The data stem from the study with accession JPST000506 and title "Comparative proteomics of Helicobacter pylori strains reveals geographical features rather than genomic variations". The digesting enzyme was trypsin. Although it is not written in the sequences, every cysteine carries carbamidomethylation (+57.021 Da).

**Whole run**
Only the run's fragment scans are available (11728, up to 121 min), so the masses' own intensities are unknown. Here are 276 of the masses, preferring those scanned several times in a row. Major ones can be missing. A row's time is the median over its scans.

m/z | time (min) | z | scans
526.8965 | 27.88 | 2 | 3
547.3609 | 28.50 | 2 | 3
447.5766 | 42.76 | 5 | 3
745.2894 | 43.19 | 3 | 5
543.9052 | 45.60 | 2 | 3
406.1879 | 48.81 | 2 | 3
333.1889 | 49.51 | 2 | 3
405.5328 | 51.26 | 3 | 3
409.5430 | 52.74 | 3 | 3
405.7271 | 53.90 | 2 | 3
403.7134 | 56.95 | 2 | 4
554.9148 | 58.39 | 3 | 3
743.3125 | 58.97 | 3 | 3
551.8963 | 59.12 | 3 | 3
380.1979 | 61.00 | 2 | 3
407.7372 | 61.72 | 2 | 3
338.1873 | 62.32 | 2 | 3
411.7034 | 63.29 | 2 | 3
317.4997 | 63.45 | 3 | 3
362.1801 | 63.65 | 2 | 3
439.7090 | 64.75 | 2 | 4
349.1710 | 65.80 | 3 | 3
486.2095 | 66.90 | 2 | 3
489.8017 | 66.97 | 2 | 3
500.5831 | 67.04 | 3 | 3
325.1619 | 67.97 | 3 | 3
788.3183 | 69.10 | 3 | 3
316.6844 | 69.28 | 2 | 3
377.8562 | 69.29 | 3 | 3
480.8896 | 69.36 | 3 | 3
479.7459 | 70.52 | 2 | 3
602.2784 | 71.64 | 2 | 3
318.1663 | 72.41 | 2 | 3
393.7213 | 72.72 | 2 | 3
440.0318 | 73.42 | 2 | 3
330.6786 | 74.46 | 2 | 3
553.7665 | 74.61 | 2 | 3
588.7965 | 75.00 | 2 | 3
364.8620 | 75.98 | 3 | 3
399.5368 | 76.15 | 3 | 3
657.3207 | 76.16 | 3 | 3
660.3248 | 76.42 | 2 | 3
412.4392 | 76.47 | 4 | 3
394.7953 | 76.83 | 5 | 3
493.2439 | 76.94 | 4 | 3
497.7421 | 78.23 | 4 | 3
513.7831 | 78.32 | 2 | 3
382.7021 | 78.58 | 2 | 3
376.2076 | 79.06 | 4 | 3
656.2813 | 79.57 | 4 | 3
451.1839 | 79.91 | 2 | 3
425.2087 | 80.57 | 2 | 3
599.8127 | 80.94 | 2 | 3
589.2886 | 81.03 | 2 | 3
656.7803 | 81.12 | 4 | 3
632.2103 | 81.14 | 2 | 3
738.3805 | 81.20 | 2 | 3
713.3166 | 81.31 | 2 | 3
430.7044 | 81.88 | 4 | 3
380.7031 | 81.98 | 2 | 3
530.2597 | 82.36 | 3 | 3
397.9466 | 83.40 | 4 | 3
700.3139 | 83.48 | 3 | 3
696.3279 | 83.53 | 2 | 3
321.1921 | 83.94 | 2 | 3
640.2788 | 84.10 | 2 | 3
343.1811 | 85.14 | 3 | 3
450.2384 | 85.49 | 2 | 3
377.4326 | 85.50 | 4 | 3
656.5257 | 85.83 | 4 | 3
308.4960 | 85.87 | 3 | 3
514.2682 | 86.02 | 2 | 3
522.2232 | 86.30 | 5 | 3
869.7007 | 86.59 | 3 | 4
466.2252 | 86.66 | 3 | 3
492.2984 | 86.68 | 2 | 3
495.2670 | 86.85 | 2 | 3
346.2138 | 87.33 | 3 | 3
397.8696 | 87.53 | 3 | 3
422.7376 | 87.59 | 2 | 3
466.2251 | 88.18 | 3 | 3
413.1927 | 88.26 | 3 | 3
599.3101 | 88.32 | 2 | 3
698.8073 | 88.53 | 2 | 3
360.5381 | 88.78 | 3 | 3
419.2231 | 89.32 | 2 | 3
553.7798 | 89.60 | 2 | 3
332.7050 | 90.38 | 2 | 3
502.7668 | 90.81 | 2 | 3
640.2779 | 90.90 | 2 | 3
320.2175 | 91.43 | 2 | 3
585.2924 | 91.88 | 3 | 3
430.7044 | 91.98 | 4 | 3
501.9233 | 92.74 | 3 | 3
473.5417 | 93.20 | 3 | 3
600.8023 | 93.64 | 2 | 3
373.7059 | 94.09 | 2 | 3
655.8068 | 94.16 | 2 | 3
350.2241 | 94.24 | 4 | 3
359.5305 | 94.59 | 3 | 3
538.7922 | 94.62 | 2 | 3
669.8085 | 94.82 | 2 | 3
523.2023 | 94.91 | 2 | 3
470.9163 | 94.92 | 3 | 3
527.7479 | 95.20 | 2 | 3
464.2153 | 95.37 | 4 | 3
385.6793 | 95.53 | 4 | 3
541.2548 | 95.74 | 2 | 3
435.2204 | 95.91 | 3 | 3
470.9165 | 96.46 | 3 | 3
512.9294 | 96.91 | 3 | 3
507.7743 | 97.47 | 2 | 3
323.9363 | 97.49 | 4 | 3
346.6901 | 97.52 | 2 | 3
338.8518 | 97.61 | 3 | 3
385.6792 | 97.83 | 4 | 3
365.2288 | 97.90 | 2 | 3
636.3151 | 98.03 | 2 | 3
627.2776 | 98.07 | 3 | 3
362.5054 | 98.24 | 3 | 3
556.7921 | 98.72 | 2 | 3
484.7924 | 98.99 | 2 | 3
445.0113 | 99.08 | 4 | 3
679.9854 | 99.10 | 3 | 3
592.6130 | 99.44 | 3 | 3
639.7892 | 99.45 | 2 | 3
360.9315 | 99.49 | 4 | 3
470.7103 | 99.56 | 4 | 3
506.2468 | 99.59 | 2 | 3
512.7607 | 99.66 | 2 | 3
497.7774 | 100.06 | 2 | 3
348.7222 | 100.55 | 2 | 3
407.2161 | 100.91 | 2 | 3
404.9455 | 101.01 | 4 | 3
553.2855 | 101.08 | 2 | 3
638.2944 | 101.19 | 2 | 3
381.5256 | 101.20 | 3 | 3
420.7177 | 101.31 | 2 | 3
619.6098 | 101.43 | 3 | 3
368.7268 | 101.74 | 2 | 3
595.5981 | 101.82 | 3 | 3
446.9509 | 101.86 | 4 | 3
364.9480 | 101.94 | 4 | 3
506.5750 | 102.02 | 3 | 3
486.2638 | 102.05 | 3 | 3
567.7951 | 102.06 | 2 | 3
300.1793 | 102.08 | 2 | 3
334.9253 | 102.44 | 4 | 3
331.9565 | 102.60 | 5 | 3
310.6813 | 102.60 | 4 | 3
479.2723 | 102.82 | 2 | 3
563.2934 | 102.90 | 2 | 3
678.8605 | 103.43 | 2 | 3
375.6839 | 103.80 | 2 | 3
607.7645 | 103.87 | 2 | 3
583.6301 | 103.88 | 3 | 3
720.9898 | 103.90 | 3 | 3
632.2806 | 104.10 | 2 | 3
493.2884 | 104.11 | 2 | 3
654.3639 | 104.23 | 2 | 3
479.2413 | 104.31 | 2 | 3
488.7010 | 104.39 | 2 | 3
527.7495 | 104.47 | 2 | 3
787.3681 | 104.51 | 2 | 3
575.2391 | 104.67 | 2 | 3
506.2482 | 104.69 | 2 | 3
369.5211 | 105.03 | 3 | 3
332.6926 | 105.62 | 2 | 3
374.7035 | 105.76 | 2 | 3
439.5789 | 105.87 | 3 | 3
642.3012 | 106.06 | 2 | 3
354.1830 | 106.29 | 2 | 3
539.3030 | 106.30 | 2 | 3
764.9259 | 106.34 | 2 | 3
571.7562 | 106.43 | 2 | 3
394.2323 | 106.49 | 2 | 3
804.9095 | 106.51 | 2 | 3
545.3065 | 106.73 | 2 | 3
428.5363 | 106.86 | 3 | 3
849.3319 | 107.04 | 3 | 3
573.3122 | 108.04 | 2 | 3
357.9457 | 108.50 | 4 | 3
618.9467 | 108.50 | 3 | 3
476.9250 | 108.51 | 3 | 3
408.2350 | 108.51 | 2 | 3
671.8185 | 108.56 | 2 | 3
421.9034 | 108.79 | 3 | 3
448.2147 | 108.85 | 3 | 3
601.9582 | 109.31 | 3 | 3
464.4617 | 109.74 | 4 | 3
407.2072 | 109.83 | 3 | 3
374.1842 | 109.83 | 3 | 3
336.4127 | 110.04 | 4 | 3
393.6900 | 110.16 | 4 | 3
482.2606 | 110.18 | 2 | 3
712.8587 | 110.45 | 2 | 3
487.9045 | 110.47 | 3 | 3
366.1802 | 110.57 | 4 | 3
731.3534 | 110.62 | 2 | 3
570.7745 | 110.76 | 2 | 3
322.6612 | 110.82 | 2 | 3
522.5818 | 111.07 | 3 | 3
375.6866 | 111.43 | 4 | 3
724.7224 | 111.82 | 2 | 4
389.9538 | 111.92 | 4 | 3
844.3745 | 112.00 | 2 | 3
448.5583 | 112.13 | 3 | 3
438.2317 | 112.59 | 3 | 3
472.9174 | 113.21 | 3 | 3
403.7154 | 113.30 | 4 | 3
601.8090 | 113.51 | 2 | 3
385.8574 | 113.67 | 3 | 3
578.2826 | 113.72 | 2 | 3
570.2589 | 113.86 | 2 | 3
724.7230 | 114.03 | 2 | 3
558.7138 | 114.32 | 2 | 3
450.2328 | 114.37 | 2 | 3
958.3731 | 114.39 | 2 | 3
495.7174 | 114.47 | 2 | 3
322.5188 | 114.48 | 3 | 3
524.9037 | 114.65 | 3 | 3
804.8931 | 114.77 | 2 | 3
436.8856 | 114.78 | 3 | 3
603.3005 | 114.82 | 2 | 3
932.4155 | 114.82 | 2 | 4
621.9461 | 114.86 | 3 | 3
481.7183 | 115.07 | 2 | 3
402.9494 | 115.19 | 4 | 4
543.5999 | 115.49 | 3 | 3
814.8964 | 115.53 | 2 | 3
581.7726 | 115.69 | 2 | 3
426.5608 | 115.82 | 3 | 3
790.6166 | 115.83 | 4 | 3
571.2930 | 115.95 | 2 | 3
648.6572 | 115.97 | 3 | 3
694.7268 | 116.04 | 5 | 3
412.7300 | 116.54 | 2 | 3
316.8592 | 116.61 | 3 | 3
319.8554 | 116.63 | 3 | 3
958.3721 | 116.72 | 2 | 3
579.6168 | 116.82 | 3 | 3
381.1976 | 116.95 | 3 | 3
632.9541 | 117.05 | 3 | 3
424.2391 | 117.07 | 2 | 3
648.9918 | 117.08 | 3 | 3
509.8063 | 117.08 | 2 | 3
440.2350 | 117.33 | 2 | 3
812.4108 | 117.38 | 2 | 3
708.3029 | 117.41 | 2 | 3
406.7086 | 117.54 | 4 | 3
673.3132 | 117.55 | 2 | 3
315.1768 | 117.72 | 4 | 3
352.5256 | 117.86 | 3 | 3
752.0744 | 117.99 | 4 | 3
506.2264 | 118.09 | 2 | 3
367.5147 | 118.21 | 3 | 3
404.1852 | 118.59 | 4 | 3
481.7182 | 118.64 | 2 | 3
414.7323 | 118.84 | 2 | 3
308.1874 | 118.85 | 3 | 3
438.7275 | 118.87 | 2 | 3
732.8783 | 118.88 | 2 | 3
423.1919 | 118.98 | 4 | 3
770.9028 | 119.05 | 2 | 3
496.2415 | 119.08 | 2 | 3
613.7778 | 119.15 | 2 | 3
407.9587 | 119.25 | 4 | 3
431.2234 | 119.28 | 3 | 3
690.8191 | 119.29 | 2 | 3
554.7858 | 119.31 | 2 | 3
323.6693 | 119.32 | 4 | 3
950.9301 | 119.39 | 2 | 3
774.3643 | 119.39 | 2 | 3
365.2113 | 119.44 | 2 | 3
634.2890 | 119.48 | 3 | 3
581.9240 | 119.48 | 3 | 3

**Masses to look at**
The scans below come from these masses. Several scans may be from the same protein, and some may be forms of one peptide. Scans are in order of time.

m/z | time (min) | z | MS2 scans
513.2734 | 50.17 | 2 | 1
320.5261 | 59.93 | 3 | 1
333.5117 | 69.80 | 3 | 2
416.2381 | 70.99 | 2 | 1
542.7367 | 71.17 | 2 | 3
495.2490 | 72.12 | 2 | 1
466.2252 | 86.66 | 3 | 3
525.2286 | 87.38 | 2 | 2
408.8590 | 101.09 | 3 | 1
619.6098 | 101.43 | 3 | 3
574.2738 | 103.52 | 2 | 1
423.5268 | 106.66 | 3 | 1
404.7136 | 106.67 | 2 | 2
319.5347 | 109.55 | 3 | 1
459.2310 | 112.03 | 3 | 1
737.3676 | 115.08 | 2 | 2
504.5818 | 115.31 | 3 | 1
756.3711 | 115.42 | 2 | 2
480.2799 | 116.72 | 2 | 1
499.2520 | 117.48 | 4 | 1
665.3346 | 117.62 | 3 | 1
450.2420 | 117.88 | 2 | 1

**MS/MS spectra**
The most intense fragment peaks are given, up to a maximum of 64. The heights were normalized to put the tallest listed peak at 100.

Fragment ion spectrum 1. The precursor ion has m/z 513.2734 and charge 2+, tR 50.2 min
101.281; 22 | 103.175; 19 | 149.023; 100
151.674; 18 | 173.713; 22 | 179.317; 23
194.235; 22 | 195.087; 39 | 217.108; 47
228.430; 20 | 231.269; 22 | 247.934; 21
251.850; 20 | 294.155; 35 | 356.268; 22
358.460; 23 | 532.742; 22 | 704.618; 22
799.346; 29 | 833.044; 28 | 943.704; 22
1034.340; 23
Possible sequences:
- GHVVEQASAK (weak, 60%)
Protein: Peptide ABC transporter ATP-binding protein (BIZ48_00915, A0A1Q9JBD3), if the peptide is right
Identified fragments: 195.09: b(2), 294.16: b(3)

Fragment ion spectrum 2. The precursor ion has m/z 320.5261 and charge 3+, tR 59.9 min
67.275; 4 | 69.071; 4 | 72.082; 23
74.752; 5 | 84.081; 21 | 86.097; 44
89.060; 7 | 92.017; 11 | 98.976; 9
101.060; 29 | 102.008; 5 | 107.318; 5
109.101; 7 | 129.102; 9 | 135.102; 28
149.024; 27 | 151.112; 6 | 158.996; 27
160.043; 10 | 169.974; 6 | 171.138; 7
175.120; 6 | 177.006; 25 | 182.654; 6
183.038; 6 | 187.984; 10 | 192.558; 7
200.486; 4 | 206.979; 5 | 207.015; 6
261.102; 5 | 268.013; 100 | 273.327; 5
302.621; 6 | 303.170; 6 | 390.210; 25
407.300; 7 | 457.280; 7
Possible sequences:
- KASAVITNR (strong, 90%)
Protein: Phosphoenolpyruvate synthase (ppsA, Q9ZMV4)
Identified fragments: 72.08: imm V, 84.08: imm K-17, 86.10: imm L/I, 175.12: y(1), 390.21: y(3), 457.28: b(5)

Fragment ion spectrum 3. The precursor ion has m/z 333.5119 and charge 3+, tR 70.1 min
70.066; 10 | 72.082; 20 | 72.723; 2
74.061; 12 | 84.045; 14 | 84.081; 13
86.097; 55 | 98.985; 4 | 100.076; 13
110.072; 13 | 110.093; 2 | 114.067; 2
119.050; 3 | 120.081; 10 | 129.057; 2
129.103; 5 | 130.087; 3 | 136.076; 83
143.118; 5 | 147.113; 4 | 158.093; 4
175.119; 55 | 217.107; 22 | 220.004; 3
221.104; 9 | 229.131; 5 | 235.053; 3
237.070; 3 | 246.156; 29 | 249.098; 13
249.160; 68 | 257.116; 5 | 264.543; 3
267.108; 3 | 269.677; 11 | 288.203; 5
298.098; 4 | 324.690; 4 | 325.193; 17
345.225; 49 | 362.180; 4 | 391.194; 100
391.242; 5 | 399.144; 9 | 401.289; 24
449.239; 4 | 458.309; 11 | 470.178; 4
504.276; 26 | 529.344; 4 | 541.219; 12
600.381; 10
Possible sequences:
- TCHAAIVAR (very strong, 99%)
Protein: Phosphoenolpyruvate synthase (ppsA, Q9ZMV4)
Identified fragments: 72.08: imm V, 74.06: a(1), 86.10: imm L/I, 110.07: imm H, 158.09: y(1)-17, 175.12: y(1), 229.13: y(2)-17, 246.16: y(2), 345.23: y(3), 399.14: b(3), 449.24: y(8)^2+, 458.31: y(4), 470.18: b(4), 529.34: y(5), 541.22: b(5), 600.38: y(6)

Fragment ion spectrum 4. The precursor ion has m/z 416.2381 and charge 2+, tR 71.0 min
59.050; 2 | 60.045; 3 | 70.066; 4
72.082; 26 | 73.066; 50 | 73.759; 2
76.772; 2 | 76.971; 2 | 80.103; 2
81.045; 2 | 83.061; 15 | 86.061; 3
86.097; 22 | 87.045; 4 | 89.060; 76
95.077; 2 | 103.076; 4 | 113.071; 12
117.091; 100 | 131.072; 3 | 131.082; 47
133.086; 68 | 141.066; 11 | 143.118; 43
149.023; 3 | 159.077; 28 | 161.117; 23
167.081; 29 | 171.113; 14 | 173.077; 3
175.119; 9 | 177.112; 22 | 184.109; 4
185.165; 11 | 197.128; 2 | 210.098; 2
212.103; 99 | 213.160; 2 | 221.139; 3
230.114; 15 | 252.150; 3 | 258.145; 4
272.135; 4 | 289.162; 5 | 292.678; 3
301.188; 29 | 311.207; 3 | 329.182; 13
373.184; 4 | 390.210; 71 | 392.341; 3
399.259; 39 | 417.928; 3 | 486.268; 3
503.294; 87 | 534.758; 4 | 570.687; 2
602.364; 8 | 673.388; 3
Relative to scan 2, this peptide measures about 128.09 Da lighter. Recurring here: scan 2's y(1) and y(3). Shifted by that mass: that scan's b(5) to 329.18 (b(4) here).
Possible sequences:
- ASAVITNR (very strong, 99%)
Protein: Phosphoenolpyruvate synthase (ppsA, Q9ZMV4)
Identified fragments: 60.05: imm S, 72.08: imm V, 86.10: imm L/I, 131.08: a(2), 141.07: b(2)-18, 143.12: int(AV-28), 159.08: b(2), 171.11: int(AV), 175.12: y(1), 185.17: int(VI-28), 212.10: b(3)-18, 213.16: int(VI), 230.11: b(3), 252.15: y(4)^2+, 258.15: int(SAV), 272.14: y(2)-17, 289.16: y(2), 292.68: y(5)-18^2+, 301.19: a(4), 329.18: b(4), 373.18: y(3)-17, 390.21: y(3), 486.27: y(4)-17, 503.29: y(4), 602.36: y(5)

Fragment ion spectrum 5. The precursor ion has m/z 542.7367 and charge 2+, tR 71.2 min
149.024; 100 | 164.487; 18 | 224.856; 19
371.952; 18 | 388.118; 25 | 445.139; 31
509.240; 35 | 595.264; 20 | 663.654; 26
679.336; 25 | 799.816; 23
Possible sequences:
- EEM(+15.99)GLTNM(+15.99)K (strong, 90%)
Protein: Phosphoenolpyruvate synthase (ppsA, Q9ZMV4)
Identified fragments: 388.12: b(3)-18, 445.14: b(4)-18, 509.24: y(4), 679.34: y(6)

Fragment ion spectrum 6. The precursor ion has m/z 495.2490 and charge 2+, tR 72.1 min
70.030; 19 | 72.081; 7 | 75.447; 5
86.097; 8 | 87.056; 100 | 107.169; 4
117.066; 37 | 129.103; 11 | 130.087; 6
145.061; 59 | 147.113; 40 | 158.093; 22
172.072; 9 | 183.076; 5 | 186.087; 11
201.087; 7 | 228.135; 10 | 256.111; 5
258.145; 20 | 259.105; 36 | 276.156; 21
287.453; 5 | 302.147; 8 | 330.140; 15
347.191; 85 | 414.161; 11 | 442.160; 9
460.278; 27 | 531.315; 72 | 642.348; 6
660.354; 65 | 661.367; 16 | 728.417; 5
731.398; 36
Possible sequences:
- SGNAEAIAEK (very strong, 99%)
Protein: Flavodoxin (fldA, Q9ZK53)
Identified fragments: 86.10: imm L/I, 87.06: imm N, 117.07: a(2), 129.10: y(1)-18, 130.09: y(1)-17, 145.06: b(2), 147.11: y(1), 158.09: int(NA-28), 172.07: int(GN), 183.08: int(AE-18), 186.09: int(NA), 201.09: int(AE), 258.15: y(2)-18, 259.11: b(3), 276.16: y(2), 302.15: a(4), 330.14: b(4), 347.19: y(3), 442.16: b(5)-17, 460.28: y(4), 531.32: y(5), 642.35: y(6)-18, 660.35: y(6), 731.40: y(7)

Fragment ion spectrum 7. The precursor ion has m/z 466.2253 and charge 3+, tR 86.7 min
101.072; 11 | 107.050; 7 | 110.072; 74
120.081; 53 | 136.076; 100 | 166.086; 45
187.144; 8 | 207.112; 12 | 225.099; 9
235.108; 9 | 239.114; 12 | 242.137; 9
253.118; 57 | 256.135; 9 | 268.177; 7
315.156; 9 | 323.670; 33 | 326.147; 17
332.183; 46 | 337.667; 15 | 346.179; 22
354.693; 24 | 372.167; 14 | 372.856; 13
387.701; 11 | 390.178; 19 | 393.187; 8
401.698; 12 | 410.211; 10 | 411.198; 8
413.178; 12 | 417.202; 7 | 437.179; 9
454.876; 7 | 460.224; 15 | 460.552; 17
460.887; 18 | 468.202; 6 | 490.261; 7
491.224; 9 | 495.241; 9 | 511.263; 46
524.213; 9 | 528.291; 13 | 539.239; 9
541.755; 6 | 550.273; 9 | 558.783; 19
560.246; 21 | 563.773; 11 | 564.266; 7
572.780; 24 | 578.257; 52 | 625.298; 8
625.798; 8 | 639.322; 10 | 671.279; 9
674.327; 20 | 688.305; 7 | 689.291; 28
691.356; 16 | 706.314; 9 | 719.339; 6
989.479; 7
Possible sequences:
- KRENYQSTHSF (very strong, 99%)
Protein: Hydrogenase/urease maturation factor HypB (hypB, Q9ZKU8)
Identified fragments: 101.07: imm Q, 110.07: imm H, 120.08: imm F, 136.08: imm Y, 166.09: y(1), 225.10: int(HS), 235.11: y(2)-18, 239.11: int(TH), 253.12: y(2), 256.14: b(4)-17^2+, 268.18: b(2)-17, 326.15: int(STH), 337.67: b(5)-17^2+, 346.18: b(5)^2+, 372.17: y(3)-18, 390.18: y(3), 401.70: b(6)-17^2+, 410.21: b(6)^2+, 413.18: int(STHS), 460.22: precursor-18^3+, 460.55: precursor-17^3+, 460.89: precursor-17^3+ M+1, 491.22: y(4), 495.24: b(8)-18^2+, 511.26: b(4)-17, 528.29: b(4), 560.25: y(5)-18, 563.77: b(9)-18^2+, 564.27: b(9)-17^2+, 572.78: b(9)^2+, 578.26: y(5), 674.33: b(5)-17, 688.31: y(6)-18, 689.29: y(6)-17, 691.36: b(5), 706.31: y(6), 989.48: b(8)-18

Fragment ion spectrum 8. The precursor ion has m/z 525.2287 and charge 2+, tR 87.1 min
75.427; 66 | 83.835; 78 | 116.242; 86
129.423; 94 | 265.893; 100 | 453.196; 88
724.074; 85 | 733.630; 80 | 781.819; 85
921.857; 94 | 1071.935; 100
Possible sequences:
- NPDNGVMM(+15.99)R (weak, 40%)
- NPDNGVM(+15.99)MR (very weak, 20%)
Too few site-determining ions to place the modification firmly.
Protein: tRNA hydroxylation protein P (trhP, P56113), if the peptide is right
Identified fragments, assuming the first: 453.20: y(3)

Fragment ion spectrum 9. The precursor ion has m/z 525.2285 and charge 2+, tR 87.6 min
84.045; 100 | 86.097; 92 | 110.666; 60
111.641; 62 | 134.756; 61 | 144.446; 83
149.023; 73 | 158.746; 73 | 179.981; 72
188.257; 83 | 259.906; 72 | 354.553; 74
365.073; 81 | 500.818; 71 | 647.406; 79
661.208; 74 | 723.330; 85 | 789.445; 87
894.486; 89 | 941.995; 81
Possible sequences:
- NPDNGVM(+15.99)MR (very weak, 35%)
- NPDNGVMM(+15.99)R (very weak, 25%)
Too few site-determining ions to place the modification firmly.
Protein: tRNA hydroxylation protein P (trhP, P56113), if the peptide is right
Identified fragments, assuming the first: 723.33: y(6)

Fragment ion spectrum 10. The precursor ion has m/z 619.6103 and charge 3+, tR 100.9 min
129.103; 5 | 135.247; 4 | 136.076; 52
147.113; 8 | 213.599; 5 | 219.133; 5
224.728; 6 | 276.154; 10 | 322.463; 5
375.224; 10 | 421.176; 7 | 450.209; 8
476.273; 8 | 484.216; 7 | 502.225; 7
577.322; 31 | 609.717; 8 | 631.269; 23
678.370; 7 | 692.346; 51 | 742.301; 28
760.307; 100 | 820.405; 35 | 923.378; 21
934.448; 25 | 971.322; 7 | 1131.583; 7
Possible sequences:
- ERESEEYNQDTTVEK (very strong, 99%)
Protein: Penicillin-binding protein activator LpoB (lpoB, A0AB37UYN0)
Identified fragments: 129.10: y(1)-18, 136.08: imm Y, 147.11: y(1), 276.15: y(2), 375.22: y(3), 476.27: y(4), 484.22: b(4)-18, 502.23: b(4), 577.32: y(5), 631.27: b(5), 692.35: y(6), 742.30: b(6)-18, 760.31: b(6), 820.41: y(7), 923.38: b(7), 934.45: y(8)

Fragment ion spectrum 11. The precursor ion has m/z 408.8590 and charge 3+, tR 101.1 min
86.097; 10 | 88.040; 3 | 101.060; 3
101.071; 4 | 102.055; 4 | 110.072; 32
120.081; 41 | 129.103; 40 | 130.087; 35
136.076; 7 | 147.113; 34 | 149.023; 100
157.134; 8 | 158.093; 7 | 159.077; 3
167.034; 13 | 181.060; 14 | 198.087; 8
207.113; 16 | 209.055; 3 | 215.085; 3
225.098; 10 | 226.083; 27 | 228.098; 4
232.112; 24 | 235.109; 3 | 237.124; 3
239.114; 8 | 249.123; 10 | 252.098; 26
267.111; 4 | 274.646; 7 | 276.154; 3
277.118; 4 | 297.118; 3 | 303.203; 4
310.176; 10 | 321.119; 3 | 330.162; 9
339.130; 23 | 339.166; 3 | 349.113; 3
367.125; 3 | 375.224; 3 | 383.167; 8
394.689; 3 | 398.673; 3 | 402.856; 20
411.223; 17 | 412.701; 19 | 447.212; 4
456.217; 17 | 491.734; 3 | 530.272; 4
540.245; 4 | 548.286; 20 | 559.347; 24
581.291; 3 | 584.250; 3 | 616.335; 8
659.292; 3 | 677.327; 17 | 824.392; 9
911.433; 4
Possible sequences:
- QNASFEHTYK (very strong, 99%)
Protein: Fe(2+) transporter FeoB (feoB, O25396)
Identified fragments: 101.07: a(1), 102.06: imm E, 110.07: imm H, 120.08: imm F, 129.10: y(1)-18, 130.09: y(1)-17, 136.08: imm Y, 147.11: y(1), 159.08: int(AS), 207.11: int(SF-28), 225.10: b(2)-18, 226.08: b(2)-17, 235.11: int(SF), 239.11: int(HT), 249.12: int(FE-28), 267.11: int(EH), 274.65: y(4)^2+, 277.12: int(FE), 297.12: b(3)-17, 310.18: y(2), 330.16: y(5)-18^2+, 339.17: y(5)^2+, 383.17: b(4)-18, 398.67: b(7)-18^2+, 402.86: precursor-18^3+, 411.22: y(3), 412.70: y(6)^2+, 447.21: y(7)-18^2+, 456.22: y(7)^2+, 491.73: y(8)^2+, 530.27: y(4)-18, 540.25: y(9)-17^2+, 548.29: y(4), 677.33: y(5), 824.39: y(6), 911.43: y(7)

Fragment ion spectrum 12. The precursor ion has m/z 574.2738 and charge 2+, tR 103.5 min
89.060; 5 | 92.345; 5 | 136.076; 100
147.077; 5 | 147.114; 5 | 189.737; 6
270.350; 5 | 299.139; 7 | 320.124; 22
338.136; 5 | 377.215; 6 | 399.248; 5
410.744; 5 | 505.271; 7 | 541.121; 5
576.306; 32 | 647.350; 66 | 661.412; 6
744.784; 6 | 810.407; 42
Possible sequences:
- SSYYAAQTTR (very strong, 99%)
Protein: tRNA hydroxylation protein P (trhP, P56113)
Identified fragments: 136.08: imm Y, 147.08: a(2), 320.12: b(3)-18, 338.14: b(3), 377.22: y(3), 505.27: y(4), 576.31: y(5), 647.35: y(6), 810.41: y(7)

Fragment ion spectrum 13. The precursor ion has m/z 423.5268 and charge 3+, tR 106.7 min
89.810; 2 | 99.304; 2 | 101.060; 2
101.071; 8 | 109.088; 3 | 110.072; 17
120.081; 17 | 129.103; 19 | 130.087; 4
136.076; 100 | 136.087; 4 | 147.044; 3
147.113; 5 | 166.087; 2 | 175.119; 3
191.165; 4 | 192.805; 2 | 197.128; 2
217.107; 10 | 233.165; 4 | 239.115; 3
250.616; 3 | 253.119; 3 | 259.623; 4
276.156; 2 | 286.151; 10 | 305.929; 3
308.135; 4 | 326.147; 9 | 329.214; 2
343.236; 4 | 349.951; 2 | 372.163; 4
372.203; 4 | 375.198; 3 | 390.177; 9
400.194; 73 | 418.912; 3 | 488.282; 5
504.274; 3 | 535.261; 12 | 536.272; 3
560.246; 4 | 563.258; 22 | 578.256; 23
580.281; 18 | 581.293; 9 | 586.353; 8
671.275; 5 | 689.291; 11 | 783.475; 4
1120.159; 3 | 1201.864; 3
Compared with scan 7, this peptide measures about 128.10 Da lighter. Recurring here: scan 7's y(1), y(2), y(3) and y(5). Moved by the same mass: scan 7's b(4) to 400.19 (b(3) here), b(5) to 563.26 (b(4) here).
Possible sequences:
- RENYQSTHSF (very strong, 99%)
Protein: Hydrogenase/urease maturation factor HypB (hypB, Q9ZKU8)
Identified fragments: 101.07: imm Q, 110.07: imm H, 120.08: imm F, 136.08: imm Y, 166.09: y(1), 239.12: int(TH), 253.12: y(2), 286.15: b(2), 308.14: int(STH-18), 326.15: int(STH), 372.16: y(3)-18, 372.20: a(3), 390.18: y(3), 400.19: b(3), 535.26: a(4), 560.25: y(5)-18, 563.26: b(4), 578.26: y(5), 689.29: y(6)-17

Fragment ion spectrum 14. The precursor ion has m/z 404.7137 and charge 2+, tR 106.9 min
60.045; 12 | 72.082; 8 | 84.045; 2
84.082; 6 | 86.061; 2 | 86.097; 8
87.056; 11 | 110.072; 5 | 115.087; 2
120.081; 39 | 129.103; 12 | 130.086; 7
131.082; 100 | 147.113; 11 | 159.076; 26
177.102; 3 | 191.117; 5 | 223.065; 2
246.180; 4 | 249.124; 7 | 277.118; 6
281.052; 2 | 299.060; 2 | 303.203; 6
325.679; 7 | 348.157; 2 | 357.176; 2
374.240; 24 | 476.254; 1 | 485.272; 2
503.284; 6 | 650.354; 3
Possible sequences:
- SAFEAGVK (very strong, 99%)
Protein: Outer membrane beta-barrel protein (B0X56_08200, A0A1A9GTB0)
Identified fragments: 60.05: a(1), 72.08: imm V, 84.05: imm E-18, 84.08: imm K-17, 120.08: imm F, 129.10: y(1)-18, 130.09: y(1)-17, 131.08: a(2), 147.11: y(1), 159.08: b(2), 246.18: y(2), 249.12: int(FE-28), 277.12: int(FE), 303.20: y(3), 325.68: y(6)^2+, 348.16: int(AFE), 357.18: int(EAGV), 374.24: y(4), 485.27: y(5)-18, 503.28: y(5), 650.35: y(6)

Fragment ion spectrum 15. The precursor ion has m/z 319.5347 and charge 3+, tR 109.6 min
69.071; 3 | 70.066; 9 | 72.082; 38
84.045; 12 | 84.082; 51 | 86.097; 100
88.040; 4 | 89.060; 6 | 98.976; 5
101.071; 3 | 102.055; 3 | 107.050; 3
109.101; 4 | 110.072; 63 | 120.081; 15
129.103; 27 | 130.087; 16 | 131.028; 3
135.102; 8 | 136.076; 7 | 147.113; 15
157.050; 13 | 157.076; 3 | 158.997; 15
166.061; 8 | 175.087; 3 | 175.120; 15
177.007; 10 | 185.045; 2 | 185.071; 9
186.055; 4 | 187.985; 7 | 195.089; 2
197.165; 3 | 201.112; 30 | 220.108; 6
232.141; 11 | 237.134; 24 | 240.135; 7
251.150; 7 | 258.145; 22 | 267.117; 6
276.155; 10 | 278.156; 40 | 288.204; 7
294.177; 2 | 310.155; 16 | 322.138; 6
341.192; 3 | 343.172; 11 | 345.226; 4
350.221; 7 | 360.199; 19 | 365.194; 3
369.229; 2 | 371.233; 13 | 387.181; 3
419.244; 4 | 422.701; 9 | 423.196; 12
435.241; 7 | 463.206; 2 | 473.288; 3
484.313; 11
Possible sequences:
- KEIILQGR (very strong, 99%)
Protein: Phosphoenolpyruvate synthase (ppsA, Q9ZMV4)
Identified fragments: 84.05: imm E-18, 84.08: imm K-17, 86.10: imm L/I, 101.07: imm Q, 102.06: imm E, 175.12: y(1), 232.14: y(2), 240.14: b(2)-18, 258.15: b(2), 343.17: y(3)-17, 360.20: y(3), 371.23: b(3), 473.29: y(4), 484.31: b(4)

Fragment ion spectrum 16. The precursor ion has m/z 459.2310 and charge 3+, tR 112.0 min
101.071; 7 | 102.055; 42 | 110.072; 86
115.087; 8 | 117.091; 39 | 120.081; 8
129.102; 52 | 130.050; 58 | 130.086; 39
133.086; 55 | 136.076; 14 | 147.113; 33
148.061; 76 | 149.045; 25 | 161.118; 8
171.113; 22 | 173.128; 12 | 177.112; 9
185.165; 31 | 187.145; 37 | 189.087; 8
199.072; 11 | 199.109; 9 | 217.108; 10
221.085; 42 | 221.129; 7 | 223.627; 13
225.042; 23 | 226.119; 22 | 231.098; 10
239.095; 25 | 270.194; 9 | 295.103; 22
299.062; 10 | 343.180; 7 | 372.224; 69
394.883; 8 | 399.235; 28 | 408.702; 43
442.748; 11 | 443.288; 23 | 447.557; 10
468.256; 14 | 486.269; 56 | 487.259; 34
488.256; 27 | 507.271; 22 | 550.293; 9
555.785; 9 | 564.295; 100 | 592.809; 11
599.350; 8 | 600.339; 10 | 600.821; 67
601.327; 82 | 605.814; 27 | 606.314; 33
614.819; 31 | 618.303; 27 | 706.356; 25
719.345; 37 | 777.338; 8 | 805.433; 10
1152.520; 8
Possible sequences:
- RLESLERENTE (very strong, 99%)
Protein: Campylobacter invasion antigen D C-terminal domain-containing protein (HPATCC43504_00360, A0AAD1DDQ7)
Identified fragments: 102.06: imm E, 130.05: y(1)-18, 148.06: y(1), 231.10: y(2)-18, 270.19: b(2), 399.24: b(3), 442.75: b(7)^2+, 468.26: b(4)-18, 486.27: b(4), 507.27: b(8)^2+, 555.79: b(9)-17^2+, 564.30: b(9)^2+, 599.35: b(5), 605.81: b(10)-18^2+, 606.31: b(10)-17^2+, 614.82: b(10)^2+, 777.34: y(6)

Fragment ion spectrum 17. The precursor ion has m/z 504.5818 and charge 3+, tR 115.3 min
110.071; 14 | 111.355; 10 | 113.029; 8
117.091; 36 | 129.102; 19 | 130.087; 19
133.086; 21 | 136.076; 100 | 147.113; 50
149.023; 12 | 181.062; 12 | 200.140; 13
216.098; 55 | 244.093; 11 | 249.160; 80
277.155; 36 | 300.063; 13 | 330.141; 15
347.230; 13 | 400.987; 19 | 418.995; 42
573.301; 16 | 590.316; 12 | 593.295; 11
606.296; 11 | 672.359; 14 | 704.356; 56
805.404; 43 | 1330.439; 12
Possible sequences:
- LYSQNTTNNESIK (very strong, 99%)
Protein: a variant or close relative of Fe(2+) transporter FeoB (feoB, O25396)
Identified fragments: 129.10: y(1)-18, 130.09: y(1)-17, 136.08: imm Y, 147.11: y(1), 216.10: int(SQ), 244.09: int(NE), 249.16: a(2), 277.16: b(2), 330.14: int(SQN), 347.23: y(3), 590.32: y(5), 606.30: b(5), 704.36: y(6), 805.40: y(7)

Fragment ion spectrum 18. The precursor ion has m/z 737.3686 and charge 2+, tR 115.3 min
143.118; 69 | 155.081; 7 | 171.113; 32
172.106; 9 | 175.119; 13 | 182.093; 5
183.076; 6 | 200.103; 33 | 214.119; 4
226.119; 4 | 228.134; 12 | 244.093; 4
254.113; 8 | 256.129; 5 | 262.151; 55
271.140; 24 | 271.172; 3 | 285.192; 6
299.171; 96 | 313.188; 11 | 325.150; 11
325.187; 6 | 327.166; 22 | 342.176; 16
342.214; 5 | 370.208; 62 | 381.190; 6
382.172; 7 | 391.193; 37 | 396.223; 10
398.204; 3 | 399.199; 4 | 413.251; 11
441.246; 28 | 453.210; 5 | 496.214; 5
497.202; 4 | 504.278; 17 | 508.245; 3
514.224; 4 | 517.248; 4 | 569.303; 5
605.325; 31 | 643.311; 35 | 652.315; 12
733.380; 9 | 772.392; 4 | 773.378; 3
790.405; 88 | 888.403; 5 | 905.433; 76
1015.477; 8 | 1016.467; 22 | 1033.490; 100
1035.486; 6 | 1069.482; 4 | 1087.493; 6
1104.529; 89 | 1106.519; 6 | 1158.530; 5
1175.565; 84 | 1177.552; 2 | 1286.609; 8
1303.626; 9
Possible sequences:
- AVQAAQDGQTLESR (very strong, 99%)
Protein: Flagellin B (flaB, Q07911)
Identified fragments: 143.12: a(2), 171.11: b(2), 172.11: int(QA-28), 175.12: y(1), 200.10: int(QA), 228.13: int(VQ), 244.09: int(QD), 262.15: y(2), 271.14: int(QAA), 299.17: b(3), 342.21: a(4), 370.21: b(4), 391.19: y(3), 399.20: int(QAAQ), 413.25: a(5), 441.25: b(5), 504.28: y(4), 508.25: y(9)-18^2+, 517.25: y(9)^2+, 569.30: b(6), 605.33: y(5), 643.31: y(12)-18^2+, 652.32: y(12)^2+, 733.38: y(6), 772.39: y(7)-18, 773.38: y(7)-17, 790.41: y(7), 888.40: y(8)-17, 905.43: y(8), 1015.48: y(9)-18, 1016.47: y(9)-17, 1033.49: y(9), 1087.49: y(10)-17, 1104.53: y(10), 1158.53: y(11)-17, 1175.57: y(11), 1303.63: y(12)

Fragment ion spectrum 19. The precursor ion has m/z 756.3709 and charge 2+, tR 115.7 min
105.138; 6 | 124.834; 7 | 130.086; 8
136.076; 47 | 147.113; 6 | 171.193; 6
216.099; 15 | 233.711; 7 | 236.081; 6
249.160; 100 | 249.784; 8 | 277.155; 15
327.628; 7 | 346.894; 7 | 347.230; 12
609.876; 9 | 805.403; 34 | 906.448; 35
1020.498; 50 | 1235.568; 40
Same neutral mass as scan 17, in a different charge state and at about the same time. The peaks in common include that scan's b(2), y(1), y(3) and y(7).
Possible sequences:
- LYSQNTTNNESIK (very strong, 99%)
Protein: a variant or close relative of Fe(2+) transporter FeoB (feoB, O25396)
Identified fragments: 130.09: y(1)-17, 136.08: imm Y, 147.11: y(1), 216.10: int(SQ), 249.16: a(2), 277.16: b(2), 347.23: y(3), 805.40: y(7), 906.45: y(8), 1020.50: y(9), 1235.57: y(11)

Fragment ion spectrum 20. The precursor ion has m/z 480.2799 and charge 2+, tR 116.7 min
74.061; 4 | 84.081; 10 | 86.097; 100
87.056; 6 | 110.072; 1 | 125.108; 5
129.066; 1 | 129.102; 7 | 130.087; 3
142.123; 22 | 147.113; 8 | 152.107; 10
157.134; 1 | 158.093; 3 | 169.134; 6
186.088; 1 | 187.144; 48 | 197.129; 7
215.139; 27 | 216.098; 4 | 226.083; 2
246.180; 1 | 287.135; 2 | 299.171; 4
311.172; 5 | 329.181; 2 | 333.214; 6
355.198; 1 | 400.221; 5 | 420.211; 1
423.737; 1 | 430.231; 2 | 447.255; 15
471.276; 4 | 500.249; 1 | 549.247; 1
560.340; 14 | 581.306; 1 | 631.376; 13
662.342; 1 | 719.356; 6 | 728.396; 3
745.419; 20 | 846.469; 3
Possible sequences:
- LTNAINSVK (very strong, 99%)
Protein: Flagellin B (flaB, Q07911)
Identified fragments: 74.06: imm T, 84.08: imm K-17, 86.10: imm L/I, 87.06: imm N, 129.10: y(1)-18, 130.09: y(1)-17, 147.11: y(1), 158.09: int(NA-28), 186.09: int(NA), 187.14: a(2), 197.13: b(2)-18, 215.14: b(2), 216.10: int(TN), 246.18: y(2), 287.14: int(TNA), 299.17: int(NAI), 311.17: b(3)-18, 329.18: b(3), 333.21: y(3), 400.22: b(4), 423.74: y(8)^2+, 430.23: y(4)-17, 447.26: y(4), 471.28: precursor-18^2+, 560.34: y(5), 631.38: y(6), 728.40: y(7)-17, 745.42: y(7), 846.47: y(8)

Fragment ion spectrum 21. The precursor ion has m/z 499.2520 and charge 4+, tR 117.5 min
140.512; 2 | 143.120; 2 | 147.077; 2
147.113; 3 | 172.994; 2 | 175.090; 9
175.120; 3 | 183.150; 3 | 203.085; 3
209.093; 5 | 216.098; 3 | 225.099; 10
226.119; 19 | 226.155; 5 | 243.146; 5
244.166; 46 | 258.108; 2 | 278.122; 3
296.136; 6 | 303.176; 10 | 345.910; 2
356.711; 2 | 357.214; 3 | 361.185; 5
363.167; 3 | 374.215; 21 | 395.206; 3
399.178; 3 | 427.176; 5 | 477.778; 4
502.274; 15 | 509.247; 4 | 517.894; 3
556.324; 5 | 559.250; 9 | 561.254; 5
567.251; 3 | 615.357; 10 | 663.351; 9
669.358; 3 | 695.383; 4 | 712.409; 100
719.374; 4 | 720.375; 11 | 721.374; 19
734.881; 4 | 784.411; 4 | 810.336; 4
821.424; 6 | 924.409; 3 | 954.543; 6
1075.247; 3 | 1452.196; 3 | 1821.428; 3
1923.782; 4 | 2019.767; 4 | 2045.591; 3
Possible sequences:
- MASHVNEDGVNKPIQAGAR (very strong, 99%)
Protein: Response regulator (EC547_02160, A0AB37V143)
Identified fragments: 175.09: a(2), 175.12: y(1), 203.09: b(2), 225.10: int(SH), 226.16: int(KP), 243.15: int(NK), 278.12: int(ASH-18), 296.14: int(ASH), 303.18: y(3), 356.71: y(7)^2+, 374.22: y(4), 395.21: int(ASHV), 399.18: a(4), 427.18: b(4), 477.78: y(9)^2+, 502.27: y(5), 615.36: y(6), 695.38: y(7)-17, 712.41: y(7), 734.88: y(14)^2+, 784.41: y(15)^2+, 954.54: y(9)

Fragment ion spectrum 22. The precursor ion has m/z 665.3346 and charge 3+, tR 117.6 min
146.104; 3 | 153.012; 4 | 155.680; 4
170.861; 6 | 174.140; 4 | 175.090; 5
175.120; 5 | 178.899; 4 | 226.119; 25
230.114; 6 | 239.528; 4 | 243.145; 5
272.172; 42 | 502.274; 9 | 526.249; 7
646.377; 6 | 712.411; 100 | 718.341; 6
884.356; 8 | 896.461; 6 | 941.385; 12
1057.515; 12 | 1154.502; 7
The same neutral mass as scan 21, at another charge and at about the same time. The peaks in common include that scan's y(1), y(5) and y(7).
Possible sequences:
- MASHVNEDGVNKPIQAGAR (strong, 90%)
Protein: Response regulator (EC547_02160, A0AB37V143)
Identified fragments: 175.09: a(2), 175.12: y(1), 243.15: int(NK), 502.27: y(5), 526.25: b(5), 712.41: y(7), 884.36: b(8), 896.46: y(17)^2+, 941.39: b(9), 1154.50: b(11)

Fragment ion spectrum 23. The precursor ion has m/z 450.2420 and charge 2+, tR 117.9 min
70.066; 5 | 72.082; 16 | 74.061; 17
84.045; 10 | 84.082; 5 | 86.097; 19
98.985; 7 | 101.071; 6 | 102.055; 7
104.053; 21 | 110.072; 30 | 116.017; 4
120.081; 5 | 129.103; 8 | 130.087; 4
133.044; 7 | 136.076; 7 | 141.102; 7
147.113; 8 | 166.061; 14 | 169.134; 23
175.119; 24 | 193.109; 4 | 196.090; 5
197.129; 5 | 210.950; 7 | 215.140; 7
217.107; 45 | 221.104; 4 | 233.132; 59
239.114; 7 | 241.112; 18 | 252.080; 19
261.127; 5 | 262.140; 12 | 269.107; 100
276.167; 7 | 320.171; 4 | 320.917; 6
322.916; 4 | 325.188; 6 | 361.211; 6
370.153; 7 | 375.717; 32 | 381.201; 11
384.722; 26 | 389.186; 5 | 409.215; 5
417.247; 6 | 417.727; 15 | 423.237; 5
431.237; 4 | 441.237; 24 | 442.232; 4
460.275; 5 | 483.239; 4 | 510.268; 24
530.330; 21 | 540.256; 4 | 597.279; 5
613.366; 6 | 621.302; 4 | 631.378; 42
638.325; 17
Possible sequences:
- MHTLIER (strong, 95%)
Protein: Phenylalanine--tRNA ligase alpha subunit (pheS, P56146)
Identified fragments: 74.06: imm T, 84.05: imm E-18, 86.10: imm L/I, 102.06: imm E, 104.05: imm M, 110.07: imm H, 175.12: y(1), 197.13: int(TL-18), 215.14: int(TL), 221.10: int(HT-18), 239.11: int(HT), 241.11: a(2), 269.11: b(2), 370.15: b(3), 375.72: y(6)-18^2+, 384.72: y(6)^2+, 417.25: y(3), 441.24: precursor-18^2+, 483.24: b(4), 530.33: y(4), 613.37: y(5)-18, 631.38: y(5)
Probable second peptide in the scan: RYYGGCEVVDK [z=3] - 147.11: y(1), 262.14: y(2), 320.17: b(2), 361.21: y(3), 460.28: y(4), 540.26: b(4), 597.28: b(5)

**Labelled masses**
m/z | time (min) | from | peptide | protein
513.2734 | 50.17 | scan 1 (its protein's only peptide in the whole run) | GHVVEQASAK (uncertain) | Peptide ABC transporter ATP-binding protein (A0A1Q9JBD3), if the peptide is right (rests on one peptide)
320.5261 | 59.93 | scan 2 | KASAVITNR | ppsA
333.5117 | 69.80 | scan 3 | TCHAAIVAR | ppsA
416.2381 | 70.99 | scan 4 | ASAVITNR | ppsA
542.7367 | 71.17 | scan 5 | EEM(+15.99)GLTNM(+15.99)K | ppsA
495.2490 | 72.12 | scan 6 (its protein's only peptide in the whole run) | SGNAEAIAEK | fldA (rests on one peptide)
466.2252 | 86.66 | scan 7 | KRENYQSTHSF | hypB
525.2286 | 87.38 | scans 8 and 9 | NPDNGVMM(+15.99)R (only a guess) | trhP, if the peptide is right
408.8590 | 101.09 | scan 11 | QNASFEHTYK | feoB
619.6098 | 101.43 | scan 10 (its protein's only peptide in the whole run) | ERESEEYNQDTTVEK | lpoB (rests on one peptide)
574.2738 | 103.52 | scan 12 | SSYYAAQTTR | trhP
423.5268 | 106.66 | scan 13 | RENYQSTHSF | hypB
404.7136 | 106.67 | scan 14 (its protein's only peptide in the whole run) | SAFEAGVK | Outer membrane beta-barrel protein (A0A1A9GTB0) (rests on one peptide)
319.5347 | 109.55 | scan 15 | KEIILQGR | ppsA
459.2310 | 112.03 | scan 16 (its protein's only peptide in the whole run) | RLESLERENTE | Campylobacter invasion antigen D C-terminal domain-containing protein (A0AAD1DDQ7) (rests on one peptide)
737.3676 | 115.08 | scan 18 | AVQAAQDGQTLESR | flaB
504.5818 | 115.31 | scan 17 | LYSQNTTNNESIK | a variant or close relative of feoB
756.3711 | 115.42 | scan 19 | LYSQNTTNNESIK | a variant or close relative of feoB
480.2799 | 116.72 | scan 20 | LTNAINSVK | flaB
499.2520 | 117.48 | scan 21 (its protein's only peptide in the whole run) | MASHVNEDGVNKPIQAGAR | Response regulator (A0AB37V143) (rests on one peptide)
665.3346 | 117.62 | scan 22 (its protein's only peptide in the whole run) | MASHVNEDGVNKPIQAGAR | Response regulator (A0AB37V143) (rests on one peptide)
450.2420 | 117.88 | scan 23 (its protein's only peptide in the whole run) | MHTLIER | pheS (rests on one peptide)

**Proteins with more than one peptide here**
- Scans 2, 3, 4, 5 and 15: 5 peptides of Phosphoenolpyruvate synthase (ppsA, Q9ZMV4). These scans cover residues 365-372, 416-424, 428-436 and 644-652 of its 812 residues.
- Scans 7 and 13: 2 peptides of Hydrogenase/urease maturation factor HypB (hypB, Q9ZKU8). These scans cover residues 232-242 of its 242 residues.
- Scans 11, 17 and 19: 2 peptides of Fe(2+) transporter FeoB (feoB, O25396) or of its close relatives.
- Scans 18 and 20: 2 peptides of Flagellin B (flaB, Q07911). These scans cover residues 96-109 and 284-292 of its 514 residues.